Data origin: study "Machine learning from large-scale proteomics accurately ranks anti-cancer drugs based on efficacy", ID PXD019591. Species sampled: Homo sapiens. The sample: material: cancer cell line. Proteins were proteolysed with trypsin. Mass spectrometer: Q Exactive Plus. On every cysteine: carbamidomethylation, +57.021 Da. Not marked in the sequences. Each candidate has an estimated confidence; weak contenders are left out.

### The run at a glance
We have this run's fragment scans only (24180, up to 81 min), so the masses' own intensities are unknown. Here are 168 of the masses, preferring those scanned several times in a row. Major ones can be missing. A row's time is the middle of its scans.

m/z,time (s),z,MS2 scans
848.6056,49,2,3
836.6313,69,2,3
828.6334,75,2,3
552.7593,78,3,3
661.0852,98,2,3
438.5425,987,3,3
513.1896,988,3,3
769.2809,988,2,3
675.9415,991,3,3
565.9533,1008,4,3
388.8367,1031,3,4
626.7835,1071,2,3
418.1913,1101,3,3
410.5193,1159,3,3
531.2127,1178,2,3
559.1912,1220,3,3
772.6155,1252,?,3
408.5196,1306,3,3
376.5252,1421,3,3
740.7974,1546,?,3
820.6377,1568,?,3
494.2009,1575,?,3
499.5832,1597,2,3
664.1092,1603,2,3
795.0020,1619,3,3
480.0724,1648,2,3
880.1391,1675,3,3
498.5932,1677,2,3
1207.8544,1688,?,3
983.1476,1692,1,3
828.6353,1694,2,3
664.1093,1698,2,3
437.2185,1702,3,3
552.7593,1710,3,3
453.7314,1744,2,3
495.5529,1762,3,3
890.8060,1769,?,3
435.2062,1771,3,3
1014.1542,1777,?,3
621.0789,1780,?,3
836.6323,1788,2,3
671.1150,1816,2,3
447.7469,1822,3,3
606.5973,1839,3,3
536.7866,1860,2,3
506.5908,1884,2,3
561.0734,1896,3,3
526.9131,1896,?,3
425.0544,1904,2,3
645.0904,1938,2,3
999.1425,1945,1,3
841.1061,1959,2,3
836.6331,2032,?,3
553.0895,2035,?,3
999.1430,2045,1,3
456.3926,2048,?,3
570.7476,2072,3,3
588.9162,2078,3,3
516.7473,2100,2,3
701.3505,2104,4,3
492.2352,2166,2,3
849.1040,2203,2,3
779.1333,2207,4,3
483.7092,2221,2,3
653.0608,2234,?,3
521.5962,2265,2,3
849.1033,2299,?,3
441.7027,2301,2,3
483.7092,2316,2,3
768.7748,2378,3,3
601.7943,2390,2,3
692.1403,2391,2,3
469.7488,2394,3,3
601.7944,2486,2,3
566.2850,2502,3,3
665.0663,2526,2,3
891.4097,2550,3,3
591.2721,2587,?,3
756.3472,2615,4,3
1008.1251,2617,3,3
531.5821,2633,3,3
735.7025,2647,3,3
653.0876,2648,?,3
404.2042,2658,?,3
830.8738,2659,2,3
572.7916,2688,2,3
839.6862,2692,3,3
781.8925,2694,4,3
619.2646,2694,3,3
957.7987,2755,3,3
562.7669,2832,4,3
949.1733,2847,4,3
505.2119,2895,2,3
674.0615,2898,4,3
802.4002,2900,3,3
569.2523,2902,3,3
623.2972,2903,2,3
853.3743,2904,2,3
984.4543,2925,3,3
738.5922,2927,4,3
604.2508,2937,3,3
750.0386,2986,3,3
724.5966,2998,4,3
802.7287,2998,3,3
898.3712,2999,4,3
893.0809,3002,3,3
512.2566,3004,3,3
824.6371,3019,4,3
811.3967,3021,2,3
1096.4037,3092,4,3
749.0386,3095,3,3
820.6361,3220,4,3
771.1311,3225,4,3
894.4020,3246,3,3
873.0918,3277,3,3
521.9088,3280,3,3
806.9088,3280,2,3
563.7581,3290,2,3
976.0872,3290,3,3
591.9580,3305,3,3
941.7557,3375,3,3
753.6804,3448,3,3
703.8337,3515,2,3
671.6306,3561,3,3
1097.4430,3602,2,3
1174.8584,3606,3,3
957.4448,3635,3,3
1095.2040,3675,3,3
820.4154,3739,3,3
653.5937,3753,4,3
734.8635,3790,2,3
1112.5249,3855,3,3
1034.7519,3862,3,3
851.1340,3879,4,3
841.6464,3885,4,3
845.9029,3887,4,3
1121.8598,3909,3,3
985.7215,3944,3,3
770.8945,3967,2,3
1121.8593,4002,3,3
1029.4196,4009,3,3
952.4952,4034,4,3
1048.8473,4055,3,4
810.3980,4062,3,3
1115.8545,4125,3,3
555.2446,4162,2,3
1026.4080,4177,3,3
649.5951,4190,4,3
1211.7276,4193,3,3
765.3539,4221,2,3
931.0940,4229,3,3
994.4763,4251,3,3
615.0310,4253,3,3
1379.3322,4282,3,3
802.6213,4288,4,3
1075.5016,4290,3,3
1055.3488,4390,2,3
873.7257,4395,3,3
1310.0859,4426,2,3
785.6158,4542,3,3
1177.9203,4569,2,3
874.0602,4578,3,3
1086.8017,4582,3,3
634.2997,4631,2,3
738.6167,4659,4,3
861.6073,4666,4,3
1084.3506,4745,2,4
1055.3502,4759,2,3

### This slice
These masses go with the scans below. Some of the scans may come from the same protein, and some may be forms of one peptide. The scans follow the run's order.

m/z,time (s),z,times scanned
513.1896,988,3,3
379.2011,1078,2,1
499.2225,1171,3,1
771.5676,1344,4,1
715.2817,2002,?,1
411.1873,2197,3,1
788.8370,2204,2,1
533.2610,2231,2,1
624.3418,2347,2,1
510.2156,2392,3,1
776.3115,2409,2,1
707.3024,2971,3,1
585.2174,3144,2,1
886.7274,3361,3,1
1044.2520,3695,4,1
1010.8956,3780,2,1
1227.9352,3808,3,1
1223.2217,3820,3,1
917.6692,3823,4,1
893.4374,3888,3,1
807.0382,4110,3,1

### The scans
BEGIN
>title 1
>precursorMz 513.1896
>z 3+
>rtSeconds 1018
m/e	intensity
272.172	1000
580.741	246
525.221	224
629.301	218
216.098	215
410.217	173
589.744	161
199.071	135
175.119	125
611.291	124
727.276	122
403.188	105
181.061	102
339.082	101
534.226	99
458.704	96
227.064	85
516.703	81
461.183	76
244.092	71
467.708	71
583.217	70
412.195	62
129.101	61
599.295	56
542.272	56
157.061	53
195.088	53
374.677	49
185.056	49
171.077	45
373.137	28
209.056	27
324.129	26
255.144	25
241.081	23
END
Peak identities: y1 (175.119) | y2 (272.172) | y6 (727.276) | y8^2 (461.183) | y10^2 (583.217) | b2 (244.092) | b3 (373.137) | y2-NH3 (255.144) | y5-H3PO4 (542.272) | y6-H3PO4 (629.301) | y8-H3PO4^2 (412.195) | y9-H2O^2 (516.703) | y10-H3PO4^2 (534.226) | b2-NH3 (227.064) | a2 (216.098) | int. GH (195.088) | int. EGH (324.129)
Plausible peptides: {"NEEDEGHSNSS(+79.97)PR": 0.90, "NEEDEGHSNS(+79.97)SPR": 0.05}
The fragments leave the site open.
Source protein: Heterogeneous nuclear ribonucleoprotein D0 (HNRNPD, Q14103)

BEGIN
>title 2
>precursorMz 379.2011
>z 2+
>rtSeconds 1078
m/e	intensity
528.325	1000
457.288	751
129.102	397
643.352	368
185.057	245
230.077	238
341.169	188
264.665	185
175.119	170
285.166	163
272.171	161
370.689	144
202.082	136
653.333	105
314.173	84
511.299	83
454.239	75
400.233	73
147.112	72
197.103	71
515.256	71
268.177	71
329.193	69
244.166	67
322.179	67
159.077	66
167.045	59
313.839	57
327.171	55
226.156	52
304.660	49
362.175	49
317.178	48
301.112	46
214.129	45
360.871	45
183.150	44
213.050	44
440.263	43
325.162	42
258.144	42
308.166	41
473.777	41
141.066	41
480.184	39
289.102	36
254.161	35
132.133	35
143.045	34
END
Peak identities: y1 (147.112) | y2 (244.166) | y4 (457.288) | y5 (528.325) | y5^2 (264.665) | y6 (643.352) | y6^2 (322.179) | b2 (230.077) | b3 (301.112) | y1-H2O (129.102) | y2-H2O (226.156) | y4-NH3 (440.263) | y5-NH3 (511.299) | b2-NH3 (213.050) | a2 (202.082) | precursor-NH3^2 (370.689) | int. GR (214.129) | int. RP (254.161) | int. AGR (285.166)
Plausible peptides: {"NDAGRPK": 0.98}
Source protein: Heat shock cognate 71 kDa protein (HSPA8, P11142)

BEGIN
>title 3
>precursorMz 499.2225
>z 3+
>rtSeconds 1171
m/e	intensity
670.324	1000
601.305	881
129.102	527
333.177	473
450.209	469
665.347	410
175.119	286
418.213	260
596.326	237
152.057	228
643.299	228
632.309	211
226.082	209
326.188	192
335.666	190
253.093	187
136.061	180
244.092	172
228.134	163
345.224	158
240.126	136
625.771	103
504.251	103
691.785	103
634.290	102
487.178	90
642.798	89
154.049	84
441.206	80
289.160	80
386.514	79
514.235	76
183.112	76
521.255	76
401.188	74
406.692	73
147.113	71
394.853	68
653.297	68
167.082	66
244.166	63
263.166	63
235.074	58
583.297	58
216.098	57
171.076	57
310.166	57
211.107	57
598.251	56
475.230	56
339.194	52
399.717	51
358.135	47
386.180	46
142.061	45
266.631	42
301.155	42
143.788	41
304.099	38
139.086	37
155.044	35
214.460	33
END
Peak identities: y1 (175.119) | y2 (289.160) | y4 (504.251) | y5 (601.305) | y5^2 (301.155) | y11^2 (691.785) | b2 (228.134) | y5-H2O (583.297) | y6-H3PO4 (670.324) | y6-H3PO4^2 (335.666) | y7-H3PO4^2 (399.717) | y9-H3PO4^2 (521.255) | y11-H3PO4^2 (642.798) | b2-NH3 (211.107) | int. NEN (358.135) | int. NENE (487.178)
Plausible peptides: {"INENEKS(+79.97)PSQNR": 0.99}
Source protein: Fizzy-related protein homolog (FZR1, Q9UM11)

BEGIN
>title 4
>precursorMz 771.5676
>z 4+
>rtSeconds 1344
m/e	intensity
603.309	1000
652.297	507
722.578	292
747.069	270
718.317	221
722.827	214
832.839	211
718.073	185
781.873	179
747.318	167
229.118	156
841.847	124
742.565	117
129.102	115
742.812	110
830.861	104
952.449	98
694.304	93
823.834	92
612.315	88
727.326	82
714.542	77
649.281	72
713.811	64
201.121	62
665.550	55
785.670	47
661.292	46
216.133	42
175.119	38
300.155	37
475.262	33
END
Peak identities: y1 (175.119) | y4 (475.262) | y11^2 (652.297) | y25^4 (714.542) | b2 (229.118) | b3 (300.155) | y11-H3PO4^2 (603.309) | y15-H3PO4^2 (830.861) | b16-H3PO4^2 (841.847) | a2 (201.121) | precursor-H3PO4^4 (747.069) | int. SK (216.133) | precursor-H3PO4^4 M+1 (747.318)
Plausible peptides: {"IDASKNEEDEGHSNSS(+79.97)PRHS(+79.97)EAATAQR": 0.55, "IDASKNEEDEGHSNSS(+79.97)PRHSEAAT(+79.97)AQR": 0.20}
The fragments leave the site open.
Source protein: Heterogeneous nuclear ribonucleoprotein D0 (HNRNPD, Q14103), if the peptide is right

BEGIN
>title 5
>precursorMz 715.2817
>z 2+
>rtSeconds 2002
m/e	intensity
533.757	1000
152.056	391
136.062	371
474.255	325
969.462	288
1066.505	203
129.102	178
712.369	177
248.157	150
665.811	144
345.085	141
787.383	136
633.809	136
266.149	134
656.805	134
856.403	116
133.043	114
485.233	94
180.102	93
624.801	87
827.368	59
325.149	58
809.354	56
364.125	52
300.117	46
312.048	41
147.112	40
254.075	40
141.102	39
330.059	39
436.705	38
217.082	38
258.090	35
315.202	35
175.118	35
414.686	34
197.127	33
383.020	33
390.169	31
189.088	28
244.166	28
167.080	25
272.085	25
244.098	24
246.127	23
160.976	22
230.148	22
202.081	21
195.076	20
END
Peak identities: y1 (147.112) | y2 (248.157) | y4 (474.255) | y7 (787.383) | y1-H2O (129.102) | y2-H2O (230.148) | y8-H3PO4 (856.403) | b3-H2O (345.085) | imm(C(cam)) (133.043)
Plausible peptides: {"DSCIS(+79.97)PSEPETK": 0.85}
Source protein: E3 ubiquitin-protein ligase DTX3L (DTX3L, Q8TDB6)

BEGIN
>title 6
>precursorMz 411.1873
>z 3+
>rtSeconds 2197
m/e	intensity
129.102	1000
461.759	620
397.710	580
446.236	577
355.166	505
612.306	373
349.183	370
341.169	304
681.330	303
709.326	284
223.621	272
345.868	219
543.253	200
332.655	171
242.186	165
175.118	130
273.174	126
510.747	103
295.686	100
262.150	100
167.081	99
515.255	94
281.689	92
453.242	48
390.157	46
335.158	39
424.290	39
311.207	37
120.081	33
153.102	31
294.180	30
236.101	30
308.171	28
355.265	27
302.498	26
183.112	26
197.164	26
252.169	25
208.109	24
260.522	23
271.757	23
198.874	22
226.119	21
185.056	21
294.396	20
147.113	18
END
Peak identities: y1 (175.118) | y2 (262.150) | y3 (349.183) | y4 (446.236) | y4^2 (223.621) | b2 (242.186) | b3 (355.265) | y5-H3PO4 (515.255) | y6-H3PO4 (612.306) | y7-H3PO4^2 (390.157) | y9-H3PO4^2 (510.747) | b4-H3PO4 (424.290)
Plausible peptides: {"LKLS(+79.97)PS(+79.97)PSSR": 0.99}
Source protein: Lamin-B1 (LMNB1, P20700) (or a close relative)

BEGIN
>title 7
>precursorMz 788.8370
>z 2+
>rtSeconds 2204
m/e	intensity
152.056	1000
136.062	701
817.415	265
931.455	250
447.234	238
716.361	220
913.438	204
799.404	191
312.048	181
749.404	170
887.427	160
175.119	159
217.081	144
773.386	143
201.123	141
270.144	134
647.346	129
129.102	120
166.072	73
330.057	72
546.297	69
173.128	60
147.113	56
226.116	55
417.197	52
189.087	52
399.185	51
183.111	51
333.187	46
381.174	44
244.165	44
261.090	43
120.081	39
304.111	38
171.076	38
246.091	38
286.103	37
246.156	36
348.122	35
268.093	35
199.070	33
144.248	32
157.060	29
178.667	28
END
Peak identities: y1 (175.119) | y2 (246.156) | y3 (333.187) | y4 (447.234) | y5 (546.297) | y6 (647.346) | b2 (201.123) | b4 (417.197) | y7-H3PO4 (716.361) | y8-H3PO4 (817.415) | y9-H3PO4 (931.455) | b2-H2O (183.111) | b3-H2O (270.144) | b4-H2O (399.185) | a2 (173.128) | int. SSE-H2O (286.103) | int. SSE (304.111) | int. SEM (348.122)
Plausible peptides: {"LSSEMNTS(+79.97)TVNSAR": 0.85, "LSSEMNT(+79.97)STVNSAR": 0.10}
The fragments leave the site open.
Source protein: Lamin-B1 (LMNB1, P20700)

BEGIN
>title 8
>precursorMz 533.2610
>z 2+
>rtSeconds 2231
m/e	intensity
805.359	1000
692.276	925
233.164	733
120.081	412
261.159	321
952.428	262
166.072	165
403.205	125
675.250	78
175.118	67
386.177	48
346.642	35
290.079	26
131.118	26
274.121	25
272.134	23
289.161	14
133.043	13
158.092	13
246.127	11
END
Peak identities: y1 (175.118) | y2 (289.161) | y3 (403.205) | y5 (692.276) | y5^2 (346.642) | y6 (805.359) | y7 (952.428) | b2 (261.159) | y1-NH3 (158.092) | y2-NH3 (272.134) | y3-NH3 (386.177) | y5-NH3 (675.250) | a2 (233.164) | int. IC-CO (246.127) | int. IC (274.121) | int. CE (290.079) | imm(F) (120.081) | imm(C(cam)) (133.043)
Plausible peptides: {"IFICENNR": 0.99}
Source protein: Pyruvate dehydrogenase E1 component subunit alpha, somatic form, mitochondrial (PDHA1, P08559)

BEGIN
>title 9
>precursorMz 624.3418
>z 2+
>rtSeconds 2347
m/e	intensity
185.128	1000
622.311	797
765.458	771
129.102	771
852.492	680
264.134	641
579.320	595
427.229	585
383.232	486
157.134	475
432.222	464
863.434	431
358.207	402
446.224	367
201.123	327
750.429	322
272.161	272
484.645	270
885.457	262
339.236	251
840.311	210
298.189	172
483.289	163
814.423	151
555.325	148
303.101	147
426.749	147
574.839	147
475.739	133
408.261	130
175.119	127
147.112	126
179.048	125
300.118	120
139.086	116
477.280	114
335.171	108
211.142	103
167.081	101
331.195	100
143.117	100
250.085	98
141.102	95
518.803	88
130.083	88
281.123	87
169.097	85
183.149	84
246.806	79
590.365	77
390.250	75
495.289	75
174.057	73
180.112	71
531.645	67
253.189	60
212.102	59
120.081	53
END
Peak identities: no ion series assigned
Plausible peptides: not identified

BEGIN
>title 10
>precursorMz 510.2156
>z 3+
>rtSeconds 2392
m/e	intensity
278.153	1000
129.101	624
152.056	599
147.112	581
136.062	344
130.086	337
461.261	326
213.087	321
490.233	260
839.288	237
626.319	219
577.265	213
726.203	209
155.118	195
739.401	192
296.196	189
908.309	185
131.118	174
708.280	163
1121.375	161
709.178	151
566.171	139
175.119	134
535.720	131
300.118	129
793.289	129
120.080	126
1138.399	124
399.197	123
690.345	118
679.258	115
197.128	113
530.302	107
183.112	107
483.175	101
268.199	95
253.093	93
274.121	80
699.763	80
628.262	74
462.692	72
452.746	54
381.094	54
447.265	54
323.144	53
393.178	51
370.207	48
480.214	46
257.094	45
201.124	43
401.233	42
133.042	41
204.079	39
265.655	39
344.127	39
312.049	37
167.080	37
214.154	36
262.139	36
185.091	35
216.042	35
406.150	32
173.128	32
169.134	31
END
Peak identities: y1 (147.112) | y2 (278.153) | y3 (393.178) | y4 (490.233) | y5 (577.265) | y6 (690.345) | y8^2 (535.720) | y10^2 (628.262) | y11^2 (708.280) | b2 (274.121) | b6 (839.288) | y1-H2O (129.101) | y1-NH3 (130.086) | y11-NH3^2 (699.763) | int. SPD (300.118) | int. ANH (323.144) | int. PDM (344.127) | int. CANH (483.175) | int. ANHY(+79.97) (566.171) | imm(C(cam)) (133.042) | imm(Y(ph)) (216.042)
Plausible peptides: {"ICANHY(+79.97)ISPDMK": 0.99}
Source protein: E3 SUMO-protein ligase RanBP2 (RANBP2, P49792)

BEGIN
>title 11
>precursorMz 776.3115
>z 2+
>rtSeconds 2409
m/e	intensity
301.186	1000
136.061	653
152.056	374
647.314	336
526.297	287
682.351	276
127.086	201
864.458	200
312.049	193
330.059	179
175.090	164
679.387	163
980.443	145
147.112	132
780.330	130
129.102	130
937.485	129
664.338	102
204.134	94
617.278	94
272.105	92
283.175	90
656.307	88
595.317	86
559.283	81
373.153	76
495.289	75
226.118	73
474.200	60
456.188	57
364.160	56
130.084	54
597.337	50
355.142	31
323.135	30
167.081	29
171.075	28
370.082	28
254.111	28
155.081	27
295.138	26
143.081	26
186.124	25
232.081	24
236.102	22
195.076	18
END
Peak identities: y1 (147.112) | y2 (204.134) | y3 (301.186) | y5 (526.297) | y7 (780.330) | y9 (980.443) | b3 (370.082) | y1-H2O (129.102) | y1-NH3 (130.084) | y2-H2O (186.124) | y3-H2O (283.175) | y6-H3PO4 (595.317) | y7-H3PO4 (682.351) | b3-H3PO4 (272.105) | b4-H3PO4 (373.153) | b5-H3PO4 (474.200) | a2 (175.090) | int. PG-CO (127.086) | int. PG (155.081) | int. PQ (226.118)
Plausible peptides: {"AMS(+79.97)TTSISS(+79.97)PQPGK": 0.90}
Source protein: Drebrin-like protein (DBNL, Q9UJU6)

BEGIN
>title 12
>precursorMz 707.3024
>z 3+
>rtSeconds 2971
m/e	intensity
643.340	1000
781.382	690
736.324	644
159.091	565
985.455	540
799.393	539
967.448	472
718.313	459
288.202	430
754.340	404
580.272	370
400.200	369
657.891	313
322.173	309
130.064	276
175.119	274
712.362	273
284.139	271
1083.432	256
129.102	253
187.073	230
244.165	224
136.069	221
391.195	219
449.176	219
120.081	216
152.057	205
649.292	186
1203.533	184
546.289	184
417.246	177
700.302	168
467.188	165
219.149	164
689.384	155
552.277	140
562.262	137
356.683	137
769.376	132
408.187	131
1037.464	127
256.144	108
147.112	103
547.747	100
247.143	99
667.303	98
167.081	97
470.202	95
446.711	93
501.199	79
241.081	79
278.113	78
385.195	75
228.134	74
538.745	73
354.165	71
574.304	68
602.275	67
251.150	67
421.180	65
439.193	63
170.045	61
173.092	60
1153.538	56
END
Peak identities: y1 (175.119) | y2 (288.202) | y3 (417.246) | y4 (546.289) | y5 (643.340) | y5^2 (322.173) | y9 (1083.432) | b4 (467.188) | b5 (580.272) | b6 (667.303) | b7 (754.340) | b9 (1037.464) | b10^2 (547.747) | y6-H3PO4 (712.362) | y6-H3PO4^2 (356.683) | y7-H3PO4 (799.393) | y7-H3PO4^2 (400.200) | y9-H3PO4 (985.455) | b4-H2O (449.176) | b5-H2O (562.262) | b6-H2O (649.292) | b7-H2O (736.324) | b10-H2O^2 (538.745) | a2 (173.092) | a4 (439.193) | a5 (552.277) | int. HL (251.150) | int. PW-CO (256.144) | int. PW (284.139) | int. PWGE (470.202) | imm(W) (159.091)
Plausible peptides: {"EAEHLSSPWGESS(+79.97)PEELR": 0.98}
Source protein: GATOR2 complex protein WDR59 (WDR59, Q6PJI9)

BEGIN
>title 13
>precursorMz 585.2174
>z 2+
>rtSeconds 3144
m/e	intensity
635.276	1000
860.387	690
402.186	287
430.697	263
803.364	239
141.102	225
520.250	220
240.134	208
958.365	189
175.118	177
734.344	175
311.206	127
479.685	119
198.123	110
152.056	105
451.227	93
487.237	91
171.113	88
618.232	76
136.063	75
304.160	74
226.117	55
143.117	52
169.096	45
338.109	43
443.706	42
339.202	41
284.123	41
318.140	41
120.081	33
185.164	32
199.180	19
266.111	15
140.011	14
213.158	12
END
Peak identities: y1 (175.118) | y2 (304.160) | y3 (451.227) | y4 (618.232) | b2 (171.113) | b3 (338.109) | y4-H3PO4 (520.250) | y5-H3PO4 (635.276) | y5-H3PO4^2 (318.140) | y6-H3PO4 (734.344) | y8-H3PO4 (958.365) | y8-H3PO4^2 (479.685) | b3-H3PO4 (240.134) | b4-H3PO4 (339.202) | a2 (143.117) | imm(F) (120.081)
Plausible peptides: {"LGS(+79.97)VDS(+79.97)FER": 0.99}
Source protein: TBC1 domain family member 4 (TBC1D4, O60343)

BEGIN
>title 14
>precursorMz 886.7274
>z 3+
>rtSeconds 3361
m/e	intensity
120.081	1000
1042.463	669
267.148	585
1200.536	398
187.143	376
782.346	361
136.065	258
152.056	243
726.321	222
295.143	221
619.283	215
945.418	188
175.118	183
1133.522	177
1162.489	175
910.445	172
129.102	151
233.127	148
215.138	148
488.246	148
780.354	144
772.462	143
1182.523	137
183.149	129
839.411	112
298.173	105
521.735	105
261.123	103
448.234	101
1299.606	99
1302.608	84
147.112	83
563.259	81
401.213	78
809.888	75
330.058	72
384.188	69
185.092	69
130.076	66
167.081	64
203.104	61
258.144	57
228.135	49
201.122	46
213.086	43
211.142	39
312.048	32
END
Peak identities: y1 (175.118) | y3 (401.213) | y4 (488.246) | y5 (619.283) | y6 (782.346) | y7 (945.418) | y8 (1042.463) | y8^2 (521.735) | y10 (1200.536) | y11 (1299.606) | y21^2 (1182.523) | b2 (295.143) | y3-NH3 (384.188) | y9-H2O^2 (563.259) | y14-H3PO4^2 (809.888) | y21-H3PO4^2 (1133.522) | a2 (267.148) | int. SP-H2O (167.081) | int. SP (185.092) | int. TT (203.104) | int. PY-CO (233.127) | int. VGT (258.144) | int. PY (261.123) | imm(F) (120.081)
Plausible peptides: {"FFSSETTAAHS(+79.97)LVGTPYYMSPER": 0.85}
Source protein: Serine/threonine-protein kinase Nek6 (NEK6, Q9HC98)

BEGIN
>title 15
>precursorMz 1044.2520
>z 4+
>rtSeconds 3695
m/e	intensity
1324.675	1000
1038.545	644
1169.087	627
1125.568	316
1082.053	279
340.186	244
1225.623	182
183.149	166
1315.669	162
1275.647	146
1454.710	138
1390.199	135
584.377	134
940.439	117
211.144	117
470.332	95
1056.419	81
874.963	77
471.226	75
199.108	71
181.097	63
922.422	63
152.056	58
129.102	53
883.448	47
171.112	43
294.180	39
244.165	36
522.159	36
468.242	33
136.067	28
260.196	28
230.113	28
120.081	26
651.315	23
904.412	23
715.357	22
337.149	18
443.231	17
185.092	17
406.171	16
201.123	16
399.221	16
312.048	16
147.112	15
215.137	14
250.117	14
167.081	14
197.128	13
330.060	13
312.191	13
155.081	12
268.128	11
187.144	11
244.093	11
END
Peak identities: y1 (147.112) | y2 (260.196) | y3^2 (187.144) | y4 (470.332) | y5 (584.377) | y16^2 (874.963) | y19^2 (1038.545) | y20^2 (1082.053) | y21^2 (1125.568) | y22^2 (1169.087) | y23^2 (1225.623) | y25^2 (1324.675) | y25^3 (883.448) | y26^2 (1390.199) | y27^2 (1454.710) | b10 (1056.419) | y1-H2O (129.102) | y25-H2O^2 (1315.669) | b3-H3PO4 (244.093) | b5-H2O (522.159) | int. GP (155.081) | int. SP-H2O (167.081) | int. PT-CO (171.112) | int. PT-H2O (181.097) | int. PI-CO (183.149) | int. SP (185.092) | int. LT-H2O (197.128) | int. PT (199.108) | int. SL (201.123) | int. PI (211.144) | int. LT (215.137) | int. TQ (230.113) | int. PTL-H2O (294.180) | int. PTL (312.191) | int. PIE (340.186) | int. PTLS (399.221) | int. MPTL (443.231) | int. QPIE (468.242) | int. PIEM (471.226)
Plausible peptides: {"SSS(+79.97)PTSSLTQPIEMPTLSSSPTEERPTVGPGQQDNPLLK": 0.60, "SS(+79.97)SPTSSLTQPIEMPTLSSSPTEERPTVGPGQQDNPLLK": 0.15}
The fragments leave the site open.
Source protein: Lysine-specific demethylase 3B (KDM3B, Q7LBC6), if the peptide is right

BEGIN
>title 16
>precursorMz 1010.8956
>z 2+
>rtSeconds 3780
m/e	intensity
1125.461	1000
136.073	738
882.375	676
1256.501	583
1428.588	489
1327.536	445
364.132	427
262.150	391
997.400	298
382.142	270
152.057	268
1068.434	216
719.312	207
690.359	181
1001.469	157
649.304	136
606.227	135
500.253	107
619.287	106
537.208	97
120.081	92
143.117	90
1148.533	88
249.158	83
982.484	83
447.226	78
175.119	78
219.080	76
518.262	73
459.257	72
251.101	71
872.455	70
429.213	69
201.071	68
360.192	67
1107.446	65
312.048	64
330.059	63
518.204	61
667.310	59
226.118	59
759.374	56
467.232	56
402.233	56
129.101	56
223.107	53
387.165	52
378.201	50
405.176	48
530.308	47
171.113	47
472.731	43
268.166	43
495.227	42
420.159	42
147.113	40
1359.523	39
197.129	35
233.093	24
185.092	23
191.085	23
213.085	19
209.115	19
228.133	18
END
Peak identities: y1 (175.119) | y2 (262.150) | y4 (537.208) | b2 (219.080) | b3 (382.142) | b4 (495.227) | b6 (667.310) | y5-H3PO4 (606.227) | y6-H3PO4 (719.312) | y7-H3PO4 (882.375) | y8-H3PO4 (997.400) | y9-H3PO4 (1068.434) | y10-H3PO4 (1125.461) | y11-H3PO4 (1256.501) | y12-H3PO4 (1327.536) | y13-H3PO4 (1428.588) | b2-H2O (201.071) | b3-H2O (364.132) | b6-H2O (649.304) | a2 (191.085) | a4 (467.232) | int. SY-CO (223.107) | int. SY-H2O (233.093) | int. SY (251.101) | int. YLT-H2O (360.192) | int. YLT (378.201) | imm(Y) (136.073)
Plausible peptides: {"MSYLTAMGADYLS(+79.97)CDSR": 0.99}
Source protein: Tight junction protein 2 (TJP2, Q9UDY2)

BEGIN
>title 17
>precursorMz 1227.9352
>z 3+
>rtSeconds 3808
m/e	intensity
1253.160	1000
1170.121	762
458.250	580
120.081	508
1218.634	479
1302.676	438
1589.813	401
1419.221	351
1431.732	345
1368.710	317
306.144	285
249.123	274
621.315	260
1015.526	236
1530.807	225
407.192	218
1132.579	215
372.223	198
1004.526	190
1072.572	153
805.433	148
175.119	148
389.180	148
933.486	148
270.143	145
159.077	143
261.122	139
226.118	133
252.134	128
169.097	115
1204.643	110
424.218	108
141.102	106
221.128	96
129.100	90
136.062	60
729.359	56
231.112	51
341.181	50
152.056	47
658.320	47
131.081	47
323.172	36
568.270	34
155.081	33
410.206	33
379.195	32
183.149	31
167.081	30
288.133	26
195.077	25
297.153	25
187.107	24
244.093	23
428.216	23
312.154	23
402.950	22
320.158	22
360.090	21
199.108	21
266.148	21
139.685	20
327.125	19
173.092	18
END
Peak identities: y1 (175.119) | y3 (458.250) | y4 (621.315) | y6 (805.433) | y7 (933.486) | y8 (1004.526) | y9 (1132.579) | y11 (1302.676) | y12 (1431.732) | y13 (1530.807) | y18^2 (1015.526) | y21^2 (1170.121) | b2 (159.077) | b3 (306.144) | b4 (407.192) | y22-H3PO4^2 (1204.643) | y23-H3PO4^2 (1253.160) | y26-H3PO4^2 (1368.710) | y27-H3PO4^2 (1419.221) | b3-H2O (288.133) | b4-H2O (389.180) | b7-H2O (658.320) | b8-H2O (729.359) | a2 (131.081) | a4 (379.195) | int. PA-CO (141.102) | int. AT-H2O (155.081) | int. PA (169.097) | int. AT (173.092) | int. TP (199.108) | int. FT-CO (221.128) | int. FT-H2O (231.112) | int. FT (249.123) | int. TPA-H2O (252.134) | int. YP (261.122) | int. TPA (270.143) | int. AFT (320.158) | int. PATA (341.181) | int. EGLQ (428.216) | imm(F) (120.081)
Plausible peptides: {"SAFTPATATGSSPS(+79.97)PVLGQGEKVEGLQAQALYPWR": 0.98}
Source protein: Intersectin-1 (ITSN1, Q15811)

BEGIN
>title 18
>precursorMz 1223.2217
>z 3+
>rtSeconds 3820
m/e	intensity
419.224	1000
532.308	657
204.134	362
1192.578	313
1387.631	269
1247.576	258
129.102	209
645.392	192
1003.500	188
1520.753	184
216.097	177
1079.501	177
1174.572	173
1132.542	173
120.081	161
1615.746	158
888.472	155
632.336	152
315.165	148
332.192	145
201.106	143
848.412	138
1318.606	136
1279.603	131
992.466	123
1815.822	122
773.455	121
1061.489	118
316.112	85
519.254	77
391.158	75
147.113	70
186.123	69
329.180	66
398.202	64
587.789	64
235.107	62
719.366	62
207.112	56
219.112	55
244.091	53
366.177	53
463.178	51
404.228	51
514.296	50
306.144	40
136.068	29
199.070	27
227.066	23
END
Peak identities: y1 (147.113) | y2 (204.134) | y3 (332.192) | y4 (419.224) | y5 (532.308) | y6 (645.392) | y7 (773.455) | y8 (888.472) | y9 (1003.500) | y10 (1132.542) | y11 (1247.576) | y12 (1318.606) | b3 (404.228) | b4 (519.254) | b5 (632.336) | b6 (719.366) | b7 (848.412) | b9 (992.466) | b10 (1079.501) | b11 (1192.578) | b12 (1279.603) | b14 (1520.753) | y1-H2O (129.102) | y2-H2O (186.123) | y3-NH3 (315.165) | y5-H2O (514.296) | y13-H3PO4 (1387.631) | y15-H3PO4 (1615.746) | y17-H3PO4 (1815.822) | b10-H2O (1061.489) | b11-H2O (1174.572) | b11-H2O^2 (587.789) | int. SF-CO (207.112) | int. SQ (216.097) | int. FA (219.112) | int. SF (235.107) | int. QD (244.091) | int. SFA (306.144) | int. AED (316.112) | int. ISQ (329.180) | int. FQD (391.158) | int. FAED (463.178) | imm(F) (120.081)
Plausible peptides: {"KFQDLSEGSSISQLSFAEDIS(+79.97)ADEDDQILSQGK": 0.98}
Source protein: Ribosomal RNA processing protein 1 homolog B (RRP1B, Q14684)

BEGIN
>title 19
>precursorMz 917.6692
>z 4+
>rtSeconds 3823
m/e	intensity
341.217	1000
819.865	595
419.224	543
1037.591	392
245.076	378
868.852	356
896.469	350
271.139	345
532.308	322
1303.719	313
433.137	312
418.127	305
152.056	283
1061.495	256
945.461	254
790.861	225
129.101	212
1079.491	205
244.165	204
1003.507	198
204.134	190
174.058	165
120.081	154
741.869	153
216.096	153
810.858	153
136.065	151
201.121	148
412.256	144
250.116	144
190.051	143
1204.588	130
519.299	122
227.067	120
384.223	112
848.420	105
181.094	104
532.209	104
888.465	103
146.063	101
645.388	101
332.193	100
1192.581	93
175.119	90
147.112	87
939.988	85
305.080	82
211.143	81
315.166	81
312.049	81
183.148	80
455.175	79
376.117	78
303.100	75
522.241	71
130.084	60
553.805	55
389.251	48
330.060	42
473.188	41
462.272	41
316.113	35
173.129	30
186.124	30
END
Peak identities: y1 (147.112) | y2 (204.134) | y3 (332.193) | y4 (419.224) | y5 (532.308) | y6 (645.388) | y8 (888.465) | y9 (1003.507) | b7 (848.420) | b10 (1079.491) | b11 (1192.581) | y1-H2O (129.101) | y1-NH3 (130.084) | y2-H2O (186.124) | y3-NH3 (315.166) | b10-H2O (1061.495) | int. AED (316.113) | imm(F) (120.081)
Plausible peptides: {"KFQDLSEGSSIS(+79.97)QLSFAEDISADEDDQILSQGK": 0.40, "KFQDLSEGSSISQLS(+79.97)FAEDISADEDDQILSQGK": 0.30, "KFQDLSEGSSISQLSFAEDIS(+79.97)ADEDDQILSQGK": 0.20}
The fragments leave the site open.
Source protein: Ribosomal RNA processing protein 1 homolog B (RRP1B, Q14684)

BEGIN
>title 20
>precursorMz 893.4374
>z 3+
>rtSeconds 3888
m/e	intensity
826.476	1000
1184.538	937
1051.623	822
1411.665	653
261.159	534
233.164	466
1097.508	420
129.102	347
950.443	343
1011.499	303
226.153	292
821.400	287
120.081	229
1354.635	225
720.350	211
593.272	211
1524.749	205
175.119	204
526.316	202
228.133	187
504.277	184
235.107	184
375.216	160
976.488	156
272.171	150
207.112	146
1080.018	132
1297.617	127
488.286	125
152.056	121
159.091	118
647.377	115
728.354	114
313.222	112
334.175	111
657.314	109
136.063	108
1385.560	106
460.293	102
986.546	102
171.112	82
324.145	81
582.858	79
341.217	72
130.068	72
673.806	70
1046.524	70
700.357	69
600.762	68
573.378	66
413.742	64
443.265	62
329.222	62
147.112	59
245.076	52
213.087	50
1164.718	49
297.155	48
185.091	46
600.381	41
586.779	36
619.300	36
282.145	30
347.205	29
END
Peak identities: y1 (175.119) | y5 (600.381) | y7 (826.476) | y7^2 (413.742) | y9 (1051.623) | y9^2 (526.316) | y10 (1164.718) | y10^2 (582.858) | y11^2 (647.377) | y17^2 (1011.499) | y18^2 (1080.018) | b2 (235.107) | b3 (334.175) | b5 (657.314) | b6 (728.354) | b11 (1385.560) | a2 (207.112) | a6 (700.357) | imm(F) (120.081) | imm(W) (159.091)
Plausible peptides: {"SFVWHALDY(+79.97)ADELPKPEQLAIR": 0.99}
Source protein: E3 SUMO-protein ligase RanBP2 (RANBP2, P49792)

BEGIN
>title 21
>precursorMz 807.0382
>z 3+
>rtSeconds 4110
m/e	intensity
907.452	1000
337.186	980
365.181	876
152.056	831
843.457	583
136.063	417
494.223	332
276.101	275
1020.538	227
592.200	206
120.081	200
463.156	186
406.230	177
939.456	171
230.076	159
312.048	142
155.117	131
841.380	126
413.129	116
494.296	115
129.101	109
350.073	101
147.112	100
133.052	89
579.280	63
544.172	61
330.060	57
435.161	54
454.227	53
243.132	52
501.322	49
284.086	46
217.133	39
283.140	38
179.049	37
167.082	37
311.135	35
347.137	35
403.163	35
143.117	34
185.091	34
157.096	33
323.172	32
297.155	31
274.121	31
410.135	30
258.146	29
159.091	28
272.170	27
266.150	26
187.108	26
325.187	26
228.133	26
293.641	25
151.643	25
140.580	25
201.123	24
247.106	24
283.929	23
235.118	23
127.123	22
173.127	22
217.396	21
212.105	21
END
Peak identities: no ion series assigned
Plausible peptides: no peptide assigned

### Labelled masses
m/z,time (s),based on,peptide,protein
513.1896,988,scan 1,NEEDEGHSNSS(+79.97)PR (site uncertain),HNRNPD
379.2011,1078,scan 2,NDAGRPK,HSPA8
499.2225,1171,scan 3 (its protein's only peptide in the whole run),INENEKS(+79.97)PSQNR,FZR1 (rests on one peptide)
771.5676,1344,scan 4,IDASKNEEDEGHSNSS(+79.97)PRHS(+79.97)EAATAQR (uncertain),"HNRNPD, if the peptide is right"
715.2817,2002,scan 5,DSCIS(+79.97)PSEPETK,DTX3L
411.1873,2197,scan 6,LKLS(+79.97)PS(+79.97)PSSR,LMNB1 (or a close relative)
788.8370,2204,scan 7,LSSEMNTS(+79.97)TVNSAR (site uncertain),LMNB1
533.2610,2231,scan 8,IFICENNR,PDHA1
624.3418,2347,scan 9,not assigned,-
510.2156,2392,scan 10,ICANHY(+79.97)ISPDMK,RANBP2
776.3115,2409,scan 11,AMS(+79.97)TTSISS(+79.97)PQPGK,DBNL
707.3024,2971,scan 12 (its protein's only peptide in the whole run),EAEHLSSPWGESS(+79.97)PEELR,WDR59 (rests on one peptide)
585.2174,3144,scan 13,LGS(+79.97)VDS(+79.97)FER,TBC1D4
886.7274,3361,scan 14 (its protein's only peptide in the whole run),FFSSETTAAHS(+79.97)LVGTPYYMSPER,NEK6 (rests on one peptide)
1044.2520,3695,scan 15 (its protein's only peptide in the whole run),SSS(+79.97)PTSSLTQPIEMPTLSSSPTEERPTVGPGQQDNPLLK (uncertain),"KDM3B, if the peptide is right (rests on one peptide)"
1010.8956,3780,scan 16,MSYLTAMGADYLS(+79.97)CDSR,TJP2
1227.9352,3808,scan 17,SAFTPATATGSSPS(+79.97)PVLGQGEKVEGLQAQALYPWR,ITSN1
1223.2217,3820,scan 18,KFQDLSEGSSISQLSFAEDIS(+79.97)ADEDDQILSQGK,RRP1B
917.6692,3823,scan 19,KFQDLSEGSSIS(+79.97)QLSFAEDISADEDDQILSQGK (site uncertain),RRP1B
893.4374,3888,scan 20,SFVWHALDY(+79.97)ADELPKPEQLAIR,RANBP2
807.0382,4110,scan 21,not assigned,-

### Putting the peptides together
- Scans 6 and 7: 2 peptides of Lamin-B1 (LMNB1, P20700). These scans cover residues 277-290 and 388-397 of its 586 residues. 1 of the peptides could also come from a close relative.
- Scans 10 and 20: 2 peptides of E3 SUMO-protein ligase RanBP2 (RANBP2, P49792). These scans cover residues 1242-1253 and 1263-1284 of its 3224 residues.